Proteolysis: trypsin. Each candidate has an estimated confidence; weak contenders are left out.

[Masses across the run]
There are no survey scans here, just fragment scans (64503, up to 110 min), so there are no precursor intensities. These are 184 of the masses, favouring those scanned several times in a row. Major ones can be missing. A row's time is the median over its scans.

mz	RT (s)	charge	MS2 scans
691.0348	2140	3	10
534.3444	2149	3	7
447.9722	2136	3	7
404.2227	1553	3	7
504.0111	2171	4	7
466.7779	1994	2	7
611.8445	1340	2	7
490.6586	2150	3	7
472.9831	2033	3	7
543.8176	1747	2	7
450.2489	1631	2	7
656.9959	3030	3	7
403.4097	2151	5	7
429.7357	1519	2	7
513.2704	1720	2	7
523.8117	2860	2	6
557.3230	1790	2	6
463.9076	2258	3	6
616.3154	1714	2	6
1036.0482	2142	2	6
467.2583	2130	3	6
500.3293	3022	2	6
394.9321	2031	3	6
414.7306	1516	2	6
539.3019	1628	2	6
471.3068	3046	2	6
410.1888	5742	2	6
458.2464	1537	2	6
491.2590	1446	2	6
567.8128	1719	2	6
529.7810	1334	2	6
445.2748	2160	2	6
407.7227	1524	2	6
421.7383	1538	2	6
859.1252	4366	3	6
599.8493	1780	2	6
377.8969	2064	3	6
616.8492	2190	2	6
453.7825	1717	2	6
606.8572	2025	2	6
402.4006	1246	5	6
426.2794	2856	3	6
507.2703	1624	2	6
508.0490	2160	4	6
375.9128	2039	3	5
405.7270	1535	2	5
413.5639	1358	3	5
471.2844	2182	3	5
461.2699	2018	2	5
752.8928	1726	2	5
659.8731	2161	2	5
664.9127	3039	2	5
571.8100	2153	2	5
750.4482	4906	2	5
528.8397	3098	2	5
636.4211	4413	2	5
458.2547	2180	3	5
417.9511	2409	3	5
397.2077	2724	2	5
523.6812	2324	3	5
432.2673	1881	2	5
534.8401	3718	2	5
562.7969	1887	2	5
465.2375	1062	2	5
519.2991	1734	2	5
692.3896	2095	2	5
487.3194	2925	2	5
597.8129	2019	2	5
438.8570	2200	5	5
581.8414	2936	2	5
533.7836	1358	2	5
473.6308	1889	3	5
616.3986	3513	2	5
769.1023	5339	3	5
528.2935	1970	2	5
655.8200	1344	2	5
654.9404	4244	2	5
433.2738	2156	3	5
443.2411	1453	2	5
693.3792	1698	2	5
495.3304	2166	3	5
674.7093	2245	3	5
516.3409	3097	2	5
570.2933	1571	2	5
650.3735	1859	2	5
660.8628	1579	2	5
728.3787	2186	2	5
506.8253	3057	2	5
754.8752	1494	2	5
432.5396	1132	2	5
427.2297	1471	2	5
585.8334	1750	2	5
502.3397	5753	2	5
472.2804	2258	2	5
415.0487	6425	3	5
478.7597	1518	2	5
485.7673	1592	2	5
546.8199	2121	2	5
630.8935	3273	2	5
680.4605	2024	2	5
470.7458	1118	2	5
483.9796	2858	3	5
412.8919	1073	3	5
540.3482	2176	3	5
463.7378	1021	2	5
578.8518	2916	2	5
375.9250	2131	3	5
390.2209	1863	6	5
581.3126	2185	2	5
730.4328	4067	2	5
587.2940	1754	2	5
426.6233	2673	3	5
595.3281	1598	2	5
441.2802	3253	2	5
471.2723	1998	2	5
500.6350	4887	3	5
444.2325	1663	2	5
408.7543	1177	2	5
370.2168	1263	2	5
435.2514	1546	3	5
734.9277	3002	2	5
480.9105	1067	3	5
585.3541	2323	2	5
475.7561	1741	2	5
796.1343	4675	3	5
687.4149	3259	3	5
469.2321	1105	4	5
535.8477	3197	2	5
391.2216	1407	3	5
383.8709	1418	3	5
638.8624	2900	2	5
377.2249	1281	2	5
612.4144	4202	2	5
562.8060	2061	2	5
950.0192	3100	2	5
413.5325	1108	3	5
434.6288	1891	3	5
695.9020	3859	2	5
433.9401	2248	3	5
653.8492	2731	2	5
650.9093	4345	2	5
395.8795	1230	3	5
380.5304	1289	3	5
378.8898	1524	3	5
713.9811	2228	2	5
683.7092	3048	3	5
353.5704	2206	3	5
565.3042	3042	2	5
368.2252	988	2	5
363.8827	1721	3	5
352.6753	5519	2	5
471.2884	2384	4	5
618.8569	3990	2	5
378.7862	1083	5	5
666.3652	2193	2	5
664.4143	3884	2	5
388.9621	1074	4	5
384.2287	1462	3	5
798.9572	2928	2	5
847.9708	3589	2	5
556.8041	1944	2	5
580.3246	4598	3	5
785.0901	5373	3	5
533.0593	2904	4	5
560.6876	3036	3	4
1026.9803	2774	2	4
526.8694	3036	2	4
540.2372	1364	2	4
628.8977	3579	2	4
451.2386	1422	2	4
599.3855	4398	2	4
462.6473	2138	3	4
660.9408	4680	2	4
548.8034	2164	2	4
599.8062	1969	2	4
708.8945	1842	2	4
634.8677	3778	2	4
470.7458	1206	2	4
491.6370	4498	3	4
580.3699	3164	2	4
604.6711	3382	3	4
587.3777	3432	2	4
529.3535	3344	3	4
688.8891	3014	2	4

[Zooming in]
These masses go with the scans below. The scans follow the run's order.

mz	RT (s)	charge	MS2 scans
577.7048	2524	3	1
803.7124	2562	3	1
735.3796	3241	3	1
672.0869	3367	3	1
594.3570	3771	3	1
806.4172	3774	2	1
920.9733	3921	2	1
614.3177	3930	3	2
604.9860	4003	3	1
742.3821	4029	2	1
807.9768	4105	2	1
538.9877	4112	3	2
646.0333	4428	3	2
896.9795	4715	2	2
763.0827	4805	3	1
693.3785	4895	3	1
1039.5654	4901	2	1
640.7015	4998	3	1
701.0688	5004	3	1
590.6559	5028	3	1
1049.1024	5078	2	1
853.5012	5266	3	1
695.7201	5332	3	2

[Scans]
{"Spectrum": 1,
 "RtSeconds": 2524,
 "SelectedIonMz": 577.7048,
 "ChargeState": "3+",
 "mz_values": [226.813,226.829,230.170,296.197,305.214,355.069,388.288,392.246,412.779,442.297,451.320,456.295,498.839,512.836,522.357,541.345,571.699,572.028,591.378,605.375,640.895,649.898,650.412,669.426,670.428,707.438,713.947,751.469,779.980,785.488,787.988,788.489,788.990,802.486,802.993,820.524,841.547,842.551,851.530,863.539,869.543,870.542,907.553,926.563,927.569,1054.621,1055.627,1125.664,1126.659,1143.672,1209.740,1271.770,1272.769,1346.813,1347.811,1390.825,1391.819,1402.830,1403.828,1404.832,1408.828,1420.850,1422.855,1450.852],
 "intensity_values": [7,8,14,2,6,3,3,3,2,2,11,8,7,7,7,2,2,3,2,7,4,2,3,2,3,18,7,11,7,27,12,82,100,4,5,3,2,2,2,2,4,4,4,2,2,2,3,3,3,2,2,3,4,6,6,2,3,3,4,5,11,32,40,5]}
Interpreted peaks: 451.320 is y1 +K(tmtpro); 522.357 is y2 +A; 650.412 is y3 +Q; 707.438 is y4 +G; 820.524 is y5 +I; 907.553 is y6 +S; 670.428 is y7 2+ +K(tmtpro); 392.246 is b1 +(tmtpro)-S; 412.779 is b2 2+ +K(tmtpro); 456.295 is b3 2+ +S; 512.836 is b4 2+ +I; 541.345 is b5 2+ +G; 1209.740 is b6 +Q; 605.375 is b6 2+; 640.895 is b7 2+ +A; 571.699 is precursor-H2O 3+; 572.028 is precursor-NH3 3+; 305.214 is whole tag
Putative IDs:
1. (tmtpro)-SK(tmtpro)SIGQAK(tmtpro) (99%)

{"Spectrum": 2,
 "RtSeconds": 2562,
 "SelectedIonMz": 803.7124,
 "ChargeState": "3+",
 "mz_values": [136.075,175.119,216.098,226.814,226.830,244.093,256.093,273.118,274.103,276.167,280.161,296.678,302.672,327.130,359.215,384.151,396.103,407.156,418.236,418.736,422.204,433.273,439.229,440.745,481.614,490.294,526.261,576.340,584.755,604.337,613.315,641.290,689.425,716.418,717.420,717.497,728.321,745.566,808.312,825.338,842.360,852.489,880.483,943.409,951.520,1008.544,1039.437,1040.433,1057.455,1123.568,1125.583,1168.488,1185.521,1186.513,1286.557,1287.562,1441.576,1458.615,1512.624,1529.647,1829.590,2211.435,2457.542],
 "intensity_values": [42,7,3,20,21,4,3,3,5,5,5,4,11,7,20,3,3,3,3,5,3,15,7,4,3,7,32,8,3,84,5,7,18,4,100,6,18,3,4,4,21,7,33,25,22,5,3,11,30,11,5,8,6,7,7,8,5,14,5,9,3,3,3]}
Interpreted peaks: 175.119 is y1 +R; 276.167 is y2 +T; 439.229 is y3 +Y; 526.261 is y4 +S; 641.290 is y5 +D; 728.321 is y6 +S; 842.360 is y7 +N; 943.409 is y8 +T; 1057.455 is y9 +N; 1185.521 is y10 +Q; 1286.557 is y11 +T; 1458.615 is y13 +GD; 1529.647 is y14 +A; 433.273 is b1 +(tmtpro)-Q; 490.294 is b2 +G; 604.337 is b3 +N; 717.420 is b4 +L; 880.483 is b5 +Y; 951.520 is b6 +A; 1008.544 is b7 +G; 1123.568 is b8 +D; 422.204 is y3-NH3; 825.338 is y7-NH3; 1039.437 is y9-H2O; 1040.433 is y9-NH3; 1168.488 is y10-NH3; 1441.576 is y13-NH3; 1512.624 is y14-NH3; 576.340 is a3; 689.425 is a4; 852.489 is a5; 216.098 is NT internal; 244.093 is AGD internal; 256.093 is GDT-H2O internal; 274.103 is GDT internal; 407.156 is YAGD internal; 136.075 is imm. Y; 1287.562 is y11 isotope
Putative IDs:
1. (tmtpro)-QGNLYAGDTQNTNSDSYTR (99%)

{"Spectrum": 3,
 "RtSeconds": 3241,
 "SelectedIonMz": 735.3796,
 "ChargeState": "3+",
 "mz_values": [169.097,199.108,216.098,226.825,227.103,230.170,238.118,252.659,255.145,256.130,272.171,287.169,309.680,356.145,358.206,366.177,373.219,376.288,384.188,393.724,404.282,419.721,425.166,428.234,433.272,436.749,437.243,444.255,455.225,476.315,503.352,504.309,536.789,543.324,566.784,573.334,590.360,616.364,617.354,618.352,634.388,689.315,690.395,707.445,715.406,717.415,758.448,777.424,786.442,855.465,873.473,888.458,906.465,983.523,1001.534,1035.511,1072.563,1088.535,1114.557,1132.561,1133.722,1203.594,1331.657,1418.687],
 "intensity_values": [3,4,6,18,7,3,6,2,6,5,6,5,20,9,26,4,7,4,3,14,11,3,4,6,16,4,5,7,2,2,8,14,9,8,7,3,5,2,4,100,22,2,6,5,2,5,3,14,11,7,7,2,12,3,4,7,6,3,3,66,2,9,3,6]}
Interpreted peaks: 272.171 is y2 +PR; 373.219 is y3 +T; 444.255 is y4 +A; 543.324 is y5 +V; 690.395 is y6 +F; 777.424 is y7 +S; 906.465 is y8 +E; 1035.511 is y9 +E; 1132.561 is y10 +P; 566.784 is y10 2+; 1203.594 is y11 +A; 1331.657 is y12 +Q; 1418.687 is y13 +S; 433.272 is b1 +(tmtpro)-Q; 504.309 is b2 +A; 618.352 is b3 +N; 715.406 is b4 +P; 786.442 is b5 +A; 873.473 is b6 +S; 1001.534 is b7 +Q; 1072.563 is b8 +A; 255.145 is y2-NH3; 888.458 is y8-H2O; 1114.557 is y10-H2O; 855.465 is b6-H2O; 983.523 is b7-H2O; 476.315 is a2; 590.360 is a3; 758.448 is a5; 169.097 is PA internal; 199.108 is TP internal; 216.098 is SQ internal; 227.103 is PE internal; 238.118 is PAS-H2O internal; 256.130 is PAS internal; 356.145 is PEE internal; 384.188 is PASQ internal; 455.225 is PASQA internal; 689.315 is PEESFV internal
Putative IDs:
1. (tmtpro)-QANPASQAPEESFVATPR (99%)

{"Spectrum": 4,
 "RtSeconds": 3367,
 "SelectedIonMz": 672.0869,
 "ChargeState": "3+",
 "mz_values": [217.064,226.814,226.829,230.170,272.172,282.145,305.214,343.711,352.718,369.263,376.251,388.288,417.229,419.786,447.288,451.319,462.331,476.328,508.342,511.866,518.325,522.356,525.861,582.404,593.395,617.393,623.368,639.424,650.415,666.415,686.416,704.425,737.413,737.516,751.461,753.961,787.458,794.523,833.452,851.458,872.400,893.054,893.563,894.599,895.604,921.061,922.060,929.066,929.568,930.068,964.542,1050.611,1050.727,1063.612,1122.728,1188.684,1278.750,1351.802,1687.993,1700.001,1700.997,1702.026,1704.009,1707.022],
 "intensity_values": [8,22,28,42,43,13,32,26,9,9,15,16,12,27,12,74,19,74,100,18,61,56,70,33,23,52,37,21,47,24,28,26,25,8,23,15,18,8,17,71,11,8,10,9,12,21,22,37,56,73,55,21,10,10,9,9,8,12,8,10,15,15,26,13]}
Interpreted peaks: 451.319 is y1 +K(tmtpro); 508.342 is y2 +G; 623.368 is y3 +N(deam); 737.413 is y4 +N; 851.458 is y5 +N; 964.542 is y6 +L; 1063.612 is y7 +V; 737.516 is b1 +(tmtpro)-K(tmtpro); 369.263 is b1 2+; 419.786 is b2 2+ +T; 476.328 is b3 2+ +L; 1050.727 is b4 +V; 525.861 is b4 2+; 582.404 is b5 2+ +L; 639.424 is b6 2+ +N; 753.961 is b8 2+ +NN(deam); 666.415 is precursor-NH3 3+; 305.214 is whole tag
Putative IDs:
1. (tmtpro)-K(tmtpro)TLVLNNN(deam)GK(tmtpro) (99%)

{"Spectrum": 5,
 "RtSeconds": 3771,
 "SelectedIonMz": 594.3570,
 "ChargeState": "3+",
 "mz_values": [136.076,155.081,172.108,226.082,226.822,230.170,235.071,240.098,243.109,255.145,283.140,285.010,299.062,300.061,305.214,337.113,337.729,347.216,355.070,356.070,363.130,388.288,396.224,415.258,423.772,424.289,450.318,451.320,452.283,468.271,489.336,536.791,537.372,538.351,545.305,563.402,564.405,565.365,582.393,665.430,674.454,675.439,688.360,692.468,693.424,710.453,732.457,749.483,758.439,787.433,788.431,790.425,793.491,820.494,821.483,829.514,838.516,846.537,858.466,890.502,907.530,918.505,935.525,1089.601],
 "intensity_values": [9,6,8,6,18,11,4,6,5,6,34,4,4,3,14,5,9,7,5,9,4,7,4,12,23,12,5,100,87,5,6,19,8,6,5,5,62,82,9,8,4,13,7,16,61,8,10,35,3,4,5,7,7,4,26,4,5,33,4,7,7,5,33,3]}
Interpreted peaks: 451.320 is y1 +K(tmtpro); 564.405 is y2 +L; 692.468 is y3 +Q; 749.483 is y4 +G; 846.537 is y5 +P; 423.772 is y5 2+; 452.283 is b1 +(tmtpro)-F; 565.365 is b2 +I; 693.424 is b3 +Q; 821.483 is b4 +Q; 935.525 is b5 +N; 1089.601 is b7 +PG; 674.454 is y3-H2O; 675.439 is y3-NH3; 732.457 is y4-NH3; 829.514 is y5-NH3; 415.258 is y5-NH3 2+; 918.505 is b5-NH3; 424.289 is a1; 537.372 is a2; 665.430 is a3; 793.491 is a4; 907.530 is a5; 155.081 is PG internal; 243.109 is QN internal; 283.140 is PGQ internal; 396.224 is PGQL internal; 305.214 is whole tag
Putative IDs:
1. (tmtpro)-FIQQNPGQLK(tmtpro) (99%)
Probably co-isolated: (tmtpro)-YYGVAYGYSK(tmtpro)/3 at m/z 593.66, with 538.351 is y2; 688.360 is b3; 758.439 is y4; 787.433 is b4; 858.466 is b5

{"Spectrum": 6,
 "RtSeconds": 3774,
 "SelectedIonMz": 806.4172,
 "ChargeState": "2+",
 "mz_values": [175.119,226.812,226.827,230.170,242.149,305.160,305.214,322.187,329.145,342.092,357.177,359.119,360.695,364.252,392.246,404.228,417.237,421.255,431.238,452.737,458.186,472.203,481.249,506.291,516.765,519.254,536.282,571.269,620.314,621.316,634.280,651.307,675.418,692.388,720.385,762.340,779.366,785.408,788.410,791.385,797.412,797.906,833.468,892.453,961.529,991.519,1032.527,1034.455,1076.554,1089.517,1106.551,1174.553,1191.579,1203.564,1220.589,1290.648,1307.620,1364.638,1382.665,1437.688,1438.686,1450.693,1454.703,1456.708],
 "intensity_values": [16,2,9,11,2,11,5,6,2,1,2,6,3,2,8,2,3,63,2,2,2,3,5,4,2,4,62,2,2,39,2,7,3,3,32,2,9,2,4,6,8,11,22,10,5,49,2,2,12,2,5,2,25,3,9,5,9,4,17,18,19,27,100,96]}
Interpreted peaks: 175.119 is y1 +R; 322.187 is y2 +F; 421.255 is y3 +V; 536.282 is y4 +D; 651.307 is y5 +D; 779.366 is y6 +Q; 892.453 is y7 +I; 991.519 is y8 +V; 1106.551 is y9 +D; 1220.589 is y10 +N; 392.246 is b1 +(tmtpro)-S; 506.291 is b2 +N; 621.316 is b3 +D; 720.385 is b4 +V; 833.468 is b5 +I; 961.529 is b6 +Q; 1076.554 is b7 +D; 1191.579 is b8 +D; 1290.648 is b9 +V; 305.160 is y2-NH3; 404.228 is y3-NH3; 519.254 is y4-NH3; 634.280 is y5-NH3; 762.340 is y6-NH3; 1089.517 is y9-NH3; 1203.564 is y10-NH3; 1174.553 is b8-NH3; 364.252 is a1; 692.388 is a4; 797.412 is precursor-H2O 2+; 797.906 is precursor-NH3 2+; 242.149 is IQ internal; 329.145 is NDV internal; 357.177 is IQD internal; 359.119 is QDD internal; 458.186 is QDDV internal; 472.203 is IQDD internal; 305.214 is whole tag
Putative IDs:
1. (tmtpro)-SNDVIQDDVFR (99%)

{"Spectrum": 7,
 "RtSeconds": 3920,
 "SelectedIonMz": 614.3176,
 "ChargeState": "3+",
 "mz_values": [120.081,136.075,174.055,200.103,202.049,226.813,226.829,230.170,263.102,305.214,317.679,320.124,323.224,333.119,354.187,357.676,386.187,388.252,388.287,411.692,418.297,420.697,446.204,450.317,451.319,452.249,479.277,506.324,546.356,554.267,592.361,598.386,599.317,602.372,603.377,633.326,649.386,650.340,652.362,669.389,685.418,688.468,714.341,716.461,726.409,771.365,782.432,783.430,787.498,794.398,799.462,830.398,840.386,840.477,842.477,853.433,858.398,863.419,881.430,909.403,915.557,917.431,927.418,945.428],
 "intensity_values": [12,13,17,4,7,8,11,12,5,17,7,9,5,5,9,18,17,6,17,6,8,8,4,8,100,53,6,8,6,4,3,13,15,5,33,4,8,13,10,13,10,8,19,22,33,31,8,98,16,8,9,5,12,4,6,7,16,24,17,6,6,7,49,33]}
Interpreted peaks: 451.319 is y1 +K(tmtpro); 669.389 is y2 +W(diox); 726.409 is y3 +G; 783.430 is y4 +G; 452.249 is b1 +(tmtpro)-M(ox); 599.317 is b2 +F; 714.341 is b3 +D; 771.365 is b4 +G; 858.398 is b5 +S; 945.428 is b6 +S; 652.362 is y2-NH3; 794.398 is b5-CH4SO; 840.386 is b5-H2O; 881.430 is b6-CH4SO; 927.418 is b6-H2O; 830.398 is a5; 917.431 is a6; 263.102 is FD internal; 320.124 is FDG internal; 333.119 is GGW(diox) internal; 446.204 is IGGW(diox) internal; 120.081 is imm. F; 305.214 is whole tag
Putative IDs:
1. (tmtpro)-M(ox)FDGSSIGGW(diox)K(tmtpro) (90%)

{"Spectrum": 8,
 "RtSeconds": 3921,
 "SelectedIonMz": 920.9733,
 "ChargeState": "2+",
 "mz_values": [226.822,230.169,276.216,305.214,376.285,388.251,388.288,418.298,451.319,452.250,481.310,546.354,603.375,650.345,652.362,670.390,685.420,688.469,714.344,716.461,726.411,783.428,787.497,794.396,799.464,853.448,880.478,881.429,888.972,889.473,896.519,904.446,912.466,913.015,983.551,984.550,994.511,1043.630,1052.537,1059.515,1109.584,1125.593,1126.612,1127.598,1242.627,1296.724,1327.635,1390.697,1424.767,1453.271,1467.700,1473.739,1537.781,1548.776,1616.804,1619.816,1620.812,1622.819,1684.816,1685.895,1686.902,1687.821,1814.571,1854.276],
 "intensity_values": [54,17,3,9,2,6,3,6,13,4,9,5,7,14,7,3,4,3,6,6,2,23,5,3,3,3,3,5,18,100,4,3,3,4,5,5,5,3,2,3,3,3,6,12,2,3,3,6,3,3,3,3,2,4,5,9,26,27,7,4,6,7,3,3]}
Same neutral mass as scan 7, in a different charge state and at about the same time. Shared peaks include that scan's b1, b3, y1, y3 and y4.
Interpreted peaks: 451.319 is y1 +K(tmtpro); 726.411 is y3 +GW(diox); 783.428 is y4 +G; 896.519 is y5 +I; 983.551 is y6 +S; 1127.598 is y8 +GS; 1242.627 is y9 +D; 452.250 is b1 +(tmtpro)-M(ox); 714.344 is b3 +FD; 652.362 is y2-NH3; 1109.584 is y8-H2O; 650.345 is b3-CH4SO; 794.396 is b5-CH4SO; 881.429 is b6-CH4SO; 994.511 is b7-CH4SO; 888.972 is precursor-CH4SO 2+; 912.466 is precursor-NH3 2+; 305.214 is whole tag; 984.550 is y6 isotope
Putative IDs:
1. (tmtpro)-M(ox)FDGSSIGGW(diox)K(tmtpro) (90%)

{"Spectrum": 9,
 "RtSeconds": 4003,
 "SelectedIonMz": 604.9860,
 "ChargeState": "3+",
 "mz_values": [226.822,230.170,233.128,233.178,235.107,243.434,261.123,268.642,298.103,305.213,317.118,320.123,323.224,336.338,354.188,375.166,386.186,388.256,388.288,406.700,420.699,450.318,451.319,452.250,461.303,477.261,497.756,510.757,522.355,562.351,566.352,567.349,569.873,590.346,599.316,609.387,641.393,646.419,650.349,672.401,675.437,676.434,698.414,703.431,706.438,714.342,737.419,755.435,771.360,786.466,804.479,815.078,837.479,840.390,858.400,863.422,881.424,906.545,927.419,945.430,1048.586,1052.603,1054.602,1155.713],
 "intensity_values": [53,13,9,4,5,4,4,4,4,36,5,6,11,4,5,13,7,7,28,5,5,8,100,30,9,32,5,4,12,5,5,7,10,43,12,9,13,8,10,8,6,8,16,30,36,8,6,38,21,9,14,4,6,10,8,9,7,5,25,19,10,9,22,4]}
Compared with scan 7, this peptide measures about 27.99 Da lighter. The peaks in common include that scan's b1, b2, b3, b4, b5, b6 and y1. Shifted by that mass: that scan's y2 to 641.393, y3 to 698.414, y4 to 755.435.
Interpreted peaks: 451.319 is y1 +K(tmtpro); 641.393 is y2 +W(kyn); 698.414 is y3 +G; 755.435 is y4 +G; 452.250 is b1 +(tmtpro)-M(ox); 599.316 is b2 +F; 714.342 is b3 +D; 771.360 is b4 +G; 858.400 is b5 +S; 945.430 is b6 +S; 650.349 is b3-CH4SO; 840.390 is b5-H2O; 927.419 is b6-H2O; 320.123 is FDG internal; 305.213 is whole tag
Putative IDs:
1. (tmtpro)-M(ox)FDGSSIGGW(kyn)K(tmtpro) (90%)

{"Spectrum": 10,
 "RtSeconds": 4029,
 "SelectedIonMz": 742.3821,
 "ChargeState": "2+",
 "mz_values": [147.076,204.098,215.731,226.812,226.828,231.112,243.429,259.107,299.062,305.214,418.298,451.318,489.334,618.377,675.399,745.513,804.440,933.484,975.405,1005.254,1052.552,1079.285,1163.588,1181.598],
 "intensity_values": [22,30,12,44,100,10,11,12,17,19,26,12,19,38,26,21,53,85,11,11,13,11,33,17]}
Interpreted peaks: 147.076 is y1 +Q; 204.098 is y2 +G; 418.298 is b1 +(tmtpro)-L; 489.334 is b2 +A; 618.377 is b3 +E; 675.399 is b4 +G; 804.440 is b5 +E; 933.484 is b6 +E; 1181.598 is b8 +FT; 1163.588 is b8-H2O; 305.214 is whole tag
Putative IDs:
1. (tmtpro)-LAEGEEFTVGQ (99%)

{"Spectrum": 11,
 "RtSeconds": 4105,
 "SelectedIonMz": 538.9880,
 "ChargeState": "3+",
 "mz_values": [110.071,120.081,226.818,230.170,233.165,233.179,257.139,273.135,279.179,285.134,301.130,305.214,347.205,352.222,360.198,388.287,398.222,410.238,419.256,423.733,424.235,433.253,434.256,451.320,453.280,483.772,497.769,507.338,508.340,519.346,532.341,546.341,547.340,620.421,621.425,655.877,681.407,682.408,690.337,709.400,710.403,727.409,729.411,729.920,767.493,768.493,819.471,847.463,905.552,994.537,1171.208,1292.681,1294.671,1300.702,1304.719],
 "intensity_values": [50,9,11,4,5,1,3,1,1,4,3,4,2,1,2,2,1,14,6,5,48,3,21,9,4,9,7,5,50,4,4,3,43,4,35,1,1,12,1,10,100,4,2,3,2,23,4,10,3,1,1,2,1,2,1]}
Interpreted peaks: 451.320 is y1 +K(tmtpro); 508.340 is y2 +G; 621.425 is y3 +I; 768.493 is y4 +F; 905.552 is y5 +H; 453.280 is y5 2+; 434.256 is b1 +(tmtpro)-E; 547.340 is b2 +I; 710.403 is b3 +Y; 847.463 is b4 +H; 424.235 is b4 2+; 994.537 is b5 +F; 497.769 is b5 2+; 519.346 is a2; 682.408 is a3; 819.471 is a4; 257.139 is HF-CO internal; 273.135 is YH-CO internal; 285.134 is HF internal; 301.130 is YH internal; 110.071 is imm. H; 120.081 is imm. F; 305.214 is whole tag
Putative IDs:
1. (tmtpro)-EIYHFIGK(tmtpro) (50%)
2. (tmtpro)-ELYHFIGK(tmtpro) (50%)

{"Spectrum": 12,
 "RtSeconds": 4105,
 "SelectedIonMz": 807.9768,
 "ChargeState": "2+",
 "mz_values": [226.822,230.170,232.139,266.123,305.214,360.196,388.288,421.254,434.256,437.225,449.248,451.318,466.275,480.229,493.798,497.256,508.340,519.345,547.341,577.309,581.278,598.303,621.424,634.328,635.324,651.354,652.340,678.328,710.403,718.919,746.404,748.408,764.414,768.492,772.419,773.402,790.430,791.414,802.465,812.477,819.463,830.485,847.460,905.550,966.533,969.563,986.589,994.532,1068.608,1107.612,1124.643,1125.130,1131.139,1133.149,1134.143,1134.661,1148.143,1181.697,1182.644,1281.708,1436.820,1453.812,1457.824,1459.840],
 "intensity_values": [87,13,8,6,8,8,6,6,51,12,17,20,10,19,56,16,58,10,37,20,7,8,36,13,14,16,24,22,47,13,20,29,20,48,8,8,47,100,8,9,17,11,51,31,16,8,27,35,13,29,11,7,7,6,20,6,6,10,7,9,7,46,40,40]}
Interpreted peaks: 451.318 is y1 +K(tmtpro); 508.340 is y2 +G; 621.424 is y3 +I; 768.492 is y4 +F; 905.550 is y5 +H; 1068.608 is y6 +Y; 1181.697 is y7 +I; 434.256 is b1 +(tmtpro)-E; 547.341 is b2 +I; 710.403 is b3 +Y; 847.460 is b4 +H; 994.532 is b5 +F; 1107.612 is b6 +I; 519.345 is a2; 819.463 is a4; 966.533 is a5; 305.214 is whole tag
Putative IDs:
1. (tmtpro)-EIYHFIGK(tmtpro) (50%)
2. (tmtpro)-ELYHFIGK(tmtpro) (50%)

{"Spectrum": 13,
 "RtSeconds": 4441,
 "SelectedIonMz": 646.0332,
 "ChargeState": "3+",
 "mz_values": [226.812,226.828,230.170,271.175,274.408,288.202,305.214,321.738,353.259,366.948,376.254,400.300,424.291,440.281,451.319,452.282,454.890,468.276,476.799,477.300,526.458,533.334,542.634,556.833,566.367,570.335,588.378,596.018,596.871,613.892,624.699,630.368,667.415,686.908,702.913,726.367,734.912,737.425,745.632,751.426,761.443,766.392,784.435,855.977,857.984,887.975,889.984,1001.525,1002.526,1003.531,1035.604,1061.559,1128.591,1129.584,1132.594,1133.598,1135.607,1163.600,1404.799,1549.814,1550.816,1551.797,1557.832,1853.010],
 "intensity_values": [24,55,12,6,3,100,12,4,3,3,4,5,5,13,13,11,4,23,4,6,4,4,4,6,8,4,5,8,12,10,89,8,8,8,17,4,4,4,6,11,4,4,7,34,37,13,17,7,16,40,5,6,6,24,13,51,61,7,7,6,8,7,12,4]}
Interpreted peaks: 288.202 is y2 +IR; 734.912 is y9 2+; 468.276 is b1 +(tmtpro)-Y; 556.833 is b4 2+ +PDK(tmtpro); 630.368 is b5 2+ +F; 686.908 is b6 2+ +L; 751.426 is b7 2+ +E; 271.175 is y2-NH3; 702.913 is y9-CH4SO 2+; 440.281 is a1; 624.699 is precursor-CH4SO 3+; 305.214 is whole tag
Putative IDs:
1. (tmtpro)-YPDK(tmtpro)FLEM(ox)IR (98%)

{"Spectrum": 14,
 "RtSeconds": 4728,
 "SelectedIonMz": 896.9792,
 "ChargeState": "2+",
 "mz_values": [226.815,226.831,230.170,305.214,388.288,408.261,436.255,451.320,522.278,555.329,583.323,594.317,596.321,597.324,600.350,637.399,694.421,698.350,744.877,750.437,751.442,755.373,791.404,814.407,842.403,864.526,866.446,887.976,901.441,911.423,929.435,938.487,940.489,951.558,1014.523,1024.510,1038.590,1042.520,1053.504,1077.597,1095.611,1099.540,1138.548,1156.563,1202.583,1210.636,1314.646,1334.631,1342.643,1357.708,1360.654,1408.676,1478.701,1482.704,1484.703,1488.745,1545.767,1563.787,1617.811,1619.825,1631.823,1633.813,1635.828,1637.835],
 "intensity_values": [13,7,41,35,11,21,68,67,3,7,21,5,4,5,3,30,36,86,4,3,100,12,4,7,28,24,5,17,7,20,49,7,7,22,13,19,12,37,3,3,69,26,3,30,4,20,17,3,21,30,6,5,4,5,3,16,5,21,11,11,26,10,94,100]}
Interpreted peaks: 451.320 is y1 +K(tmtpro); 637.399 is y2 +W; 694.421 is y3 +G; 751.442 is y4 +G; 864.526 is y5 +I; 951.558 is y6 +S; 1038.590 is y7 +S; 1095.611 is y8 +G; 1210.636 is y9 +D; 1357.708 is y10 +F; 436.255 is b1 +(tmtpro)-M; 583.323 is b2 +F; 698.350 is b3 +D; 755.373 is b4 +G; 842.403 is b5 +S; 929.435 is b6 +S; 1042.520 is b7 +I; 1099.540 is b8 +G; 1156.563 is b9 +G; 1342.643 is b10 +W; 1077.597 is y8-H2O; 911.423 is b6-H2O; 1024.510 is b7-H2O; 1138.548 is b9-H2O; 408.261 is a1; 555.329 is a2; 814.407 is a5; 901.441 is a6; 1014.523 is a7; 1314.646 is a10; 887.976 is precursor-H2O 2+; 305.214 is whole tag
Putative IDs:
1. (tmtpro)-MFDGSSIGGWK(tmtpro) (99%)

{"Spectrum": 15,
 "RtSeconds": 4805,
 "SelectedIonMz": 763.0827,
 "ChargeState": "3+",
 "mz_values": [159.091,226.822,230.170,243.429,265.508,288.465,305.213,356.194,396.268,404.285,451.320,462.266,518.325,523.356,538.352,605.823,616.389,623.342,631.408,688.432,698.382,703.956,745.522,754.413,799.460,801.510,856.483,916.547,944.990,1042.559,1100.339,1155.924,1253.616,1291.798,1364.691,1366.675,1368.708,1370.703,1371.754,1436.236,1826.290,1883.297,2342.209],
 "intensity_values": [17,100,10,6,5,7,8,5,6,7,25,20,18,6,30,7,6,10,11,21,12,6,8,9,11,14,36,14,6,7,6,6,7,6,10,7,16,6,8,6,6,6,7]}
Interpreted peaks: 451.320 is y1 +K(tmtpro); 538.352 is y2 +S; 799.460 is y5 +GGF; 856.483 is y6 +G; 1042.559 is y7 +W; 404.285 is b1 +(tmtpro)-V; 518.325 is b2 +N; 631.408 is b3 +L; 688.432 is b4 +G; 801.510 is b5 +L; 916.547 is b6 +D; 159.091 is imm. W; 305.213 is whole tag
Putative IDs:
1. (tmtpro)-VNLGLDNNTWGGGFSK(tmtpro) (99%)

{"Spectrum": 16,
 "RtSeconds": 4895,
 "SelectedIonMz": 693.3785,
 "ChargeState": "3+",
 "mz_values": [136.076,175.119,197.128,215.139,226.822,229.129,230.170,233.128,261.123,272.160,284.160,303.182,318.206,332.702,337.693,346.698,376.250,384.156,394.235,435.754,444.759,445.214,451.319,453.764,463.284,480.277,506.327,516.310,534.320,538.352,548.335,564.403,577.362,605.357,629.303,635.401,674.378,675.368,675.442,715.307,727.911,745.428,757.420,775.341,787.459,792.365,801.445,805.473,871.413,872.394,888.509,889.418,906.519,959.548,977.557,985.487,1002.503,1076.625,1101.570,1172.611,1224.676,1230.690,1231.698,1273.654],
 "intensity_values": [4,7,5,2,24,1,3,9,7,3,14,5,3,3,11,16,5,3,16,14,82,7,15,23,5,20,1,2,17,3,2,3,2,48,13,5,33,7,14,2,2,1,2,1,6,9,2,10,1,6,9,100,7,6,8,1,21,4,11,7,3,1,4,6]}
Interpreted peaks: 175.119 is y1 +R; 629.303 is y5; 792.365 is y6 +Y; 889.418 is y7 +P; 445.214 is y7 2+; 1002.503 is y8 +I; 1101.570 is y9 +V; 1172.611 is y10 +A; 1273.654 is y11 +T; 376.250 is b1 +(tmtpro)-A; 463.284 is b2 +S; 534.320 is b3 +A; 605.357 is b4 +A; 805.473 is b6 +SI; 906.519 is b7 +T; 977.557 is b8 +A; 1076.625 is b9 +V; 229.129 is y2-NH3; 775.341 is y6-NH3; 872.394 is y7-NH3; 516.310 is b3-H2O; 674.378 is b5-H2O; 787.459 is b6-H2O; 888.509 is b7-H2O; 959.548 is b8-H2O; 506.327 is a3; 577.362 is a4; 197.128 is IT-H2O internal; 215.139 is IT internal; 233.128 is PY-CO internal; 261.123 is PY internal; 272.160 is ASI internal; 384.156 is YYG internal; 715.307 is PYYGYA internal; 136.076 is imm. Y
Putative IDs:
1. (tmtpro)-ASAASITAVIPYYGYAR (99%)

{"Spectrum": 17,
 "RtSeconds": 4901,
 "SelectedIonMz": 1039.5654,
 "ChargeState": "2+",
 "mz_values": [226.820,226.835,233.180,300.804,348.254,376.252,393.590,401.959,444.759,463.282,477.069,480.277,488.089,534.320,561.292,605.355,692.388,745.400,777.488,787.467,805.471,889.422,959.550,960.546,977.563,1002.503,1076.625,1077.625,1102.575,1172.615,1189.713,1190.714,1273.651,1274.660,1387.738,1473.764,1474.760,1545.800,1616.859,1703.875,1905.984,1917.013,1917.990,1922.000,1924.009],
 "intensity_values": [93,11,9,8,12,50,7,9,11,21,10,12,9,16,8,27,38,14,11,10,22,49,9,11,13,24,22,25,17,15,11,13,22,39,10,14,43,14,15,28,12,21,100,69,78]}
Same neutral mass as scan 16, in a different charge state and at about the same time. Shared peaks include scan 16's b4, b6, b8, b9, y7, y8, y10 and y11.
Interpreted peaks: 889.422 is y7; 1002.503 is y8 +I; 1172.615 is y10 +AV; 1273.651 is y11 +T; 1473.764 is y13 +SI; 376.252 is b1 +(tmtpro)-A; 463.282 is b2 +S; 534.320 is b3 +A; 605.355 is b4 +A; 692.388 is b5 +S; 805.471 is b6 +I; 977.563 is b8 +TA; 1076.625 is b9 +V; 1189.713 is b10 +I; 787.467 is b6-H2O; 959.550 is b8-H2O; 348.254 is a1; 1077.625 is b9 isotope; 1190.714 is b10 isotope
Putative IDs:
1. (tmtpro)-ASAASITAVIPYYGYAR (99%)

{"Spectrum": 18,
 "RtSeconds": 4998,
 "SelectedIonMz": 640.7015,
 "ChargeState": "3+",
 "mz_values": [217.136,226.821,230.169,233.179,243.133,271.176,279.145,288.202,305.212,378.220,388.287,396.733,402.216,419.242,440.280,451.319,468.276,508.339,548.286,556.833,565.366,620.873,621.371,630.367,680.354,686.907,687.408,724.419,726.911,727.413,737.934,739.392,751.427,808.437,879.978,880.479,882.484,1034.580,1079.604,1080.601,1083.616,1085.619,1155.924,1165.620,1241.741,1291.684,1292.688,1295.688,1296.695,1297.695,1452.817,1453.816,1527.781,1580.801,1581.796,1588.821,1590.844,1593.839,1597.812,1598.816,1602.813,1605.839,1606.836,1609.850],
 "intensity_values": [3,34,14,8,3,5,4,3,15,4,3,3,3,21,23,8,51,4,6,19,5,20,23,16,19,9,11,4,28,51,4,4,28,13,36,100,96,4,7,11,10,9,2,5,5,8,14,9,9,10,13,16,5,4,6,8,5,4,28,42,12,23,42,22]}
Compared with scan 13, this peptide measures about 16.00 Da lighter. The peaks in common include scan 13's b1, b4 2+, b5 2+, b6 2+, b7 2+ and y2. Moved by the same mass, divided by the ion's charge: that scan's y9 2+ to 726.911.
Interpreted peaks: 288.202 is y2 +IR; 419.242 is y3 +M; 548.286 is y4 +E; 808.437 is y6 +FL; 620.873 is y7 2+ +K(tmtpro); 1452.817 is y9 +PD; 726.911 is y9 2+; 468.276 is b1 +(tmtpro)-Y; 680.354 is b3 +PD; 556.833 is b4 2+ +K(tmtpro); 630.367 is b5 2+ +F; 686.907 is b6 2+ +L; 751.427 is b7 2+ +E; 271.176 is y2-NH3; 402.216 is y3-NH3; 440.280 is a1; 1034.580 is PDK(tmtpro)FLE internal; 305.212 is whole tag; 621.371 is y7 2+ isotope; 687.408 is b6 2+ isotope; 1453.816 is y9 isotope
Putative IDs:
1. (tmtpro)-YPDK(tmtpro)FLEMIR (99%)

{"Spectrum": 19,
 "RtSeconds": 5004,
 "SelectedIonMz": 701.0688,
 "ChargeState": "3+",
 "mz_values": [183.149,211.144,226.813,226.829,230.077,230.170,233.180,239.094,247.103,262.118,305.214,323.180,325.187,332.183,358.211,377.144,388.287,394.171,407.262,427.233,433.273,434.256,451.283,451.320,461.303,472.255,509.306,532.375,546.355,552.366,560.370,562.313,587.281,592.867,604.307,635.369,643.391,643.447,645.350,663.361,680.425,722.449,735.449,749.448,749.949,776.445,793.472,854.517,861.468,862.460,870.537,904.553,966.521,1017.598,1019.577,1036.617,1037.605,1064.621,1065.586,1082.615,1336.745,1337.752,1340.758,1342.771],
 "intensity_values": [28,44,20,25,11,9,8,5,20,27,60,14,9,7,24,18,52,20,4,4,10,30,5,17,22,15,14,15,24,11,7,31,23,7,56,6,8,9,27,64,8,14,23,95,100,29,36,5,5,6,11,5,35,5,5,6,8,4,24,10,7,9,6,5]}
Interpreted peaks: 247.103 is y2 +NN; 394.171 is y3 +F; 604.307 is y5 +PL; 1036.617 is y6 +K(tmtpro); 434.256 is b1 +(tmtpro)-E; 562.313 is b2 +Q; 663.361 is b3 +T; 776.445 is b4 +L; 966.521 is b5 +W(kyn); 1065.586 is b6 +V; 749.448 is b7 2+ +K(tmtpro); 854.517 is b9 2+ +PL; 230.077 is y2-NH3; 377.144 is y3-NH3; 587.281 is y5-NH3; 1019.577 is y6-NH3; 645.350 is b3-H2O; 635.369 is a3; 358.211 is PLF internal; 472.255 is PLFN internal; 643.447 is K(tmtpro)PL internal; 722.449 is W(kyn)VK(tmtpro) internal; 305.214 is whole tag; 749.949 is b7 2+ isotope
Putative IDs:
1. (tmtpro)-EQTLW(kyn)VK(tmtpro)PLFNN (90%)

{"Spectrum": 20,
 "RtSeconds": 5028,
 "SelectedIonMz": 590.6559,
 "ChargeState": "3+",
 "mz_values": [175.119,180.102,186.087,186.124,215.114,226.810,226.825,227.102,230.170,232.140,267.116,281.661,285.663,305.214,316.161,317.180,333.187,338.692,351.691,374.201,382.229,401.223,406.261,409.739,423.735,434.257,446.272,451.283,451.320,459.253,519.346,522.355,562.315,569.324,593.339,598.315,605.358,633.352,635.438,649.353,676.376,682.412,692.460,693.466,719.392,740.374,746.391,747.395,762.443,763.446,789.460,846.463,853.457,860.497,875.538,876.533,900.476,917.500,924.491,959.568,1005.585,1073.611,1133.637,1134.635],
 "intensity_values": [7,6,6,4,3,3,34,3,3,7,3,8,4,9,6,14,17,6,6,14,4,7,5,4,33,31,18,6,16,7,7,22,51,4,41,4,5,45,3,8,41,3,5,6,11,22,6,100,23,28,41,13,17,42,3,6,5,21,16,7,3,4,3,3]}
Interpreted peaks: 175.119 is y1 +R; 232.140 is y2 +G; 333.187 is y3 +T; 446.272 is y4 +L; 593.339 is y5 +F; 740.374 is y6 +M(ox); 853.457 is y7 +L; 924.491 is y8 +A; 434.257 is b1 +(tmtpro)-E; 562.315 is b2 +Q; 633.352 is b3 +A; 747.395 is b4 +N; 846.463 is b5 +V; 917.500 is b6 +A; 215.114 is y2-NH3; 316.161 is y3-NH3; 676.376 is y6-CH4SO; 789.460 is y7-CH4SO; 860.497 is y8-CH4SO; 959.568 is y9-CH4SO; 1073.611 is y10-CH4SO; 900.476 is b6-NH3; 406.261 is a1; 605.358 is a3; 569.324 is precursor-CH4SO 3+; 186.087 is AN internal; 305.214 is whole tag
Putative IDs:
1. (tmtpro)-EQANVALM(ox)FLTGR (99%)

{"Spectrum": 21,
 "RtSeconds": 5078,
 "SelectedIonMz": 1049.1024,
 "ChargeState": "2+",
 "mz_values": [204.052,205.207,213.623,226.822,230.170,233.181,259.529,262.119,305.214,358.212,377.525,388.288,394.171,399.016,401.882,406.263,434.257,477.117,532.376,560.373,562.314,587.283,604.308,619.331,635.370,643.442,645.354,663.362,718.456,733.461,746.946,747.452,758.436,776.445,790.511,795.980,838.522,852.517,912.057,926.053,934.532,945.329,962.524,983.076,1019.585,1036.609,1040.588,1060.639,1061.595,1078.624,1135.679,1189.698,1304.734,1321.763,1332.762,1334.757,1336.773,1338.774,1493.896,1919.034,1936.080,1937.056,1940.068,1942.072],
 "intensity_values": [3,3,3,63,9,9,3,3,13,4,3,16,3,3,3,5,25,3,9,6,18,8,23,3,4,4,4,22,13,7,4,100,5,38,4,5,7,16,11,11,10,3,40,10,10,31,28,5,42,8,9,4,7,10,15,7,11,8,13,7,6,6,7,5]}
Compared with scan 19, the neutral mass is about 3.99 Da lighter. Shared peaks include scan 19's b1, b2, b3, b4, y3, y5 and y6. Shifted by that mass, divided by the ion's charge: scan 19's b5 to 962.524, b6 to 1061.595, b7 2+ to 747.452, b9 2+ to 852.517.
Interpreted peaks: 394.171 is y3 +FNN; 604.308 is y5 +PL; 1036.609 is y6 +K(tmtpro); 1135.679 is y7 +V; 1321.763 is y8 +W; 434.257 is b1 +(tmtpro)-E; 562.314 is b2 +Q; 663.362 is b3 +T; 776.445 is b4 +L; 962.524 is b5 +W; 1061.595 is b6 +V; 1493.896 is b7 +K(tmtpro); 747.452 is b7 2+; 795.980 is b8 2+ +P; 852.517 is b9 2+ +L; 926.053 is b10 2+ +F; 983.076 is b11 2+ +N; 587.283 is y5-NH3; 1019.585 is y6-NH3; 1304.734 is y8-NH3; 645.354 is b3-H2O; 758.436 is b4-H2O; 406.263 is a1; 635.370 is a3; 934.532 is a5; 1040.588 is precursor-NH3 2+; 262.119 is FN internal; 358.212 is PLF internal; 532.376 is VK(tmtpro) internal; 643.442 is K(tmtpro)PL internal; 718.456 is WVK(tmtpro) internal; 790.511 is K(tmtpro)PLF internal; 305.214 is whole tag
Putative IDs:
1. (tmtpro)-EQTLWVK(tmtpro)PLFNN (99%)

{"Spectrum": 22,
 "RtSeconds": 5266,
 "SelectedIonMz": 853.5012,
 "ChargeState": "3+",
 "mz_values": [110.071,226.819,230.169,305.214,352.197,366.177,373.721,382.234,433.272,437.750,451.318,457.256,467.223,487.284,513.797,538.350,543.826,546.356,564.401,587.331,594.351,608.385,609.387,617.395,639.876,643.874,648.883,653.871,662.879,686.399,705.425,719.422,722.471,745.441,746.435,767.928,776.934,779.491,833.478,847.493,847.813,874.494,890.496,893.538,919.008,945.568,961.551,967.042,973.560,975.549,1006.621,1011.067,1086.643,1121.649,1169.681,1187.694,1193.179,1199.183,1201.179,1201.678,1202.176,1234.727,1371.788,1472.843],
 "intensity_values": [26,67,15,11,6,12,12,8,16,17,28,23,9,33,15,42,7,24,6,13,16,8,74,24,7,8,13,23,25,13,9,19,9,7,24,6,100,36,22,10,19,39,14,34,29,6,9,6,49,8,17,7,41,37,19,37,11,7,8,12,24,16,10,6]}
Interpreted peaks: 451.318 is y1 +K(tmtpro); 538.350 is y2 +S; 609.387 is y3 +A; 722.471 is y4 +I; 779.491 is y5 +G; 893.538 is y6 +N; 1006.621 is y7 +L; 1121.649 is y8 +D; 1234.727 is y9 +L; 1371.788 is y10 +H; 686.399 is y10 2+; 1472.843 is y11 +T; 433.272 is b1 +(tmtpro)-Q; 546.356 is b2 +L; 617.395 is b3 +A; 746.435 is b4 +E; 874.494 is b5 +Q; 973.560 is b6 +V; 1086.643 is b7 +L; 1187.694 is b8 +T; 662.879 is b9 2+ +H; 719.422 is b10 2+ +L; 776.934 is b11 2+ +D; 833.478 is b12 2+ +L; 890.496 is b13 2+ +N; 919.008 is b14 2+ +G; 975.549 is b15 2+ +I; 1011.067 is b16 2+ +A; 1169.681 is b8-H2O; 653.871 is b9-H2O 2+; 767.928 is b11-H2O 2+; 967.042 is b15-NH3 2+; 945.568 is a6; 847.493 is precursor-H2O 3+; 847.813 is precursor-NH3 3+; 352.197 is LTH internal; 366.177 is HLD internal; 467.223 is THLD internal; 110.071 is imm. H; 305.214 is whole tag
Putative IDs:
1. (tmtpro)-QLAEQVLTHLDLNGIASK(tmtpro) (99%)

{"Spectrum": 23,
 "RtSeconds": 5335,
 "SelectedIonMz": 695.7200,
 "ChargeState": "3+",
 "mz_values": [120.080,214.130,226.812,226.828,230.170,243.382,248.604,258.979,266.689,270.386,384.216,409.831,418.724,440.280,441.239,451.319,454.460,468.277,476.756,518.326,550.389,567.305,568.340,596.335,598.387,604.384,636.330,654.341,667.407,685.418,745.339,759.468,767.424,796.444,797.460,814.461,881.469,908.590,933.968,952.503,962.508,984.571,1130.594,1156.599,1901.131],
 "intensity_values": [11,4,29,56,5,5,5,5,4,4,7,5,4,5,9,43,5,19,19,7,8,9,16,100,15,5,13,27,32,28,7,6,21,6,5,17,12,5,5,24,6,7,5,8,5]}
Interpreted peaks: 451.319 is y1 +K(tmtpro); 598.387 is y2 +F; 685.418 is y3 +S; 814.461 is y4 +E; 984.571 is y6 +GL; 567.305 is b2 +(tmtpro)-DF; 654.341 is b3 +S; 767.424 is b4 +L; 881.469 is b5 +N; 952.503 is b6 +A; 1156.599 is b8 +FG; 667.407 is y3-H2O; 796.444 is y4-H2O; 636.330 is b3-H2O; 120.080 is imm. F
Putative IDs:
1. (tmtpro)-DFSLNAFGLESFK(tmtpro) with an M+2 precursor (99%)

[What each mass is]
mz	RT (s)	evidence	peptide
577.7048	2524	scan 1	(tmtpro)-SK(tmtpro)SIGQAK(tmtpro)
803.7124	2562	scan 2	(tmtpro)-QGNLYAGDTQNTNSDSYTR
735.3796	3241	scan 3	(tmtpro)-QANPASQAPEESFVATPR
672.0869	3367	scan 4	(tmtpro)-K(tmtpro)TLVLNNN(deam)GK(tmtpro)
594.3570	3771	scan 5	(tmtpro)-FIQQNPGQLK(tmtpro)
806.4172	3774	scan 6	(tmtpro)-SNDVIQDDVFR
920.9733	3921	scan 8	(tmtpro)-M(ox)FDGSSIGGW(diox)K(tmtpro)
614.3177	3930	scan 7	(tmtpro)-M(ox)FDGSSIGGW(diox)K(tmtpro)
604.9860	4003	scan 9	(tmtpro)-M(ox)FDGSSIGGW(kyn)K(tmtpro)
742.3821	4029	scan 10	(tmtpro)-LAEGEEFTVGQ
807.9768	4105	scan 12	(tmtpro)-EIYHFIGK(tmtpro) (I or L uncertain)
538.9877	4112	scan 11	(tmtpro)-EIYHFIGK(tmtpro) (I or L uncertain)
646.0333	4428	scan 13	(tmtpro)-YPDK(tmtpro)FLEM(ox)IR
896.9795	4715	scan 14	(tmtpro)-MFDGSSIGGWK(tmtpro)
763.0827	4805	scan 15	(tmtpro)-VNLGLDNNTWGGGFSK(tmtpro)
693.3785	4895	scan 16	(tmtpro)-ASAASITAVIPYYGYAR
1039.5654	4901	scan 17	(tmtpro)-ASAASITAVIPYYGYAR
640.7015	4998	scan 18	(tmtpro)-YPDK(tmtpro)FLEMIR
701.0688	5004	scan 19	(tmtpro)-EQTLW(kyn)VK(tmtpro)PLFNN
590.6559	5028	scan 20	(tmtpro)-EQANVALM(ox)FLTGR
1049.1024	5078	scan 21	(tmtpro)-EQTLWVK(tmtpro)PLFNN
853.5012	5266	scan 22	(tmtpro)-QLAEQVLTHLDLNGIASK(tmtpro)
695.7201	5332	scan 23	(tmtpro)-DFSLNAFGLESFK(tmtpro) with an M+2 precursor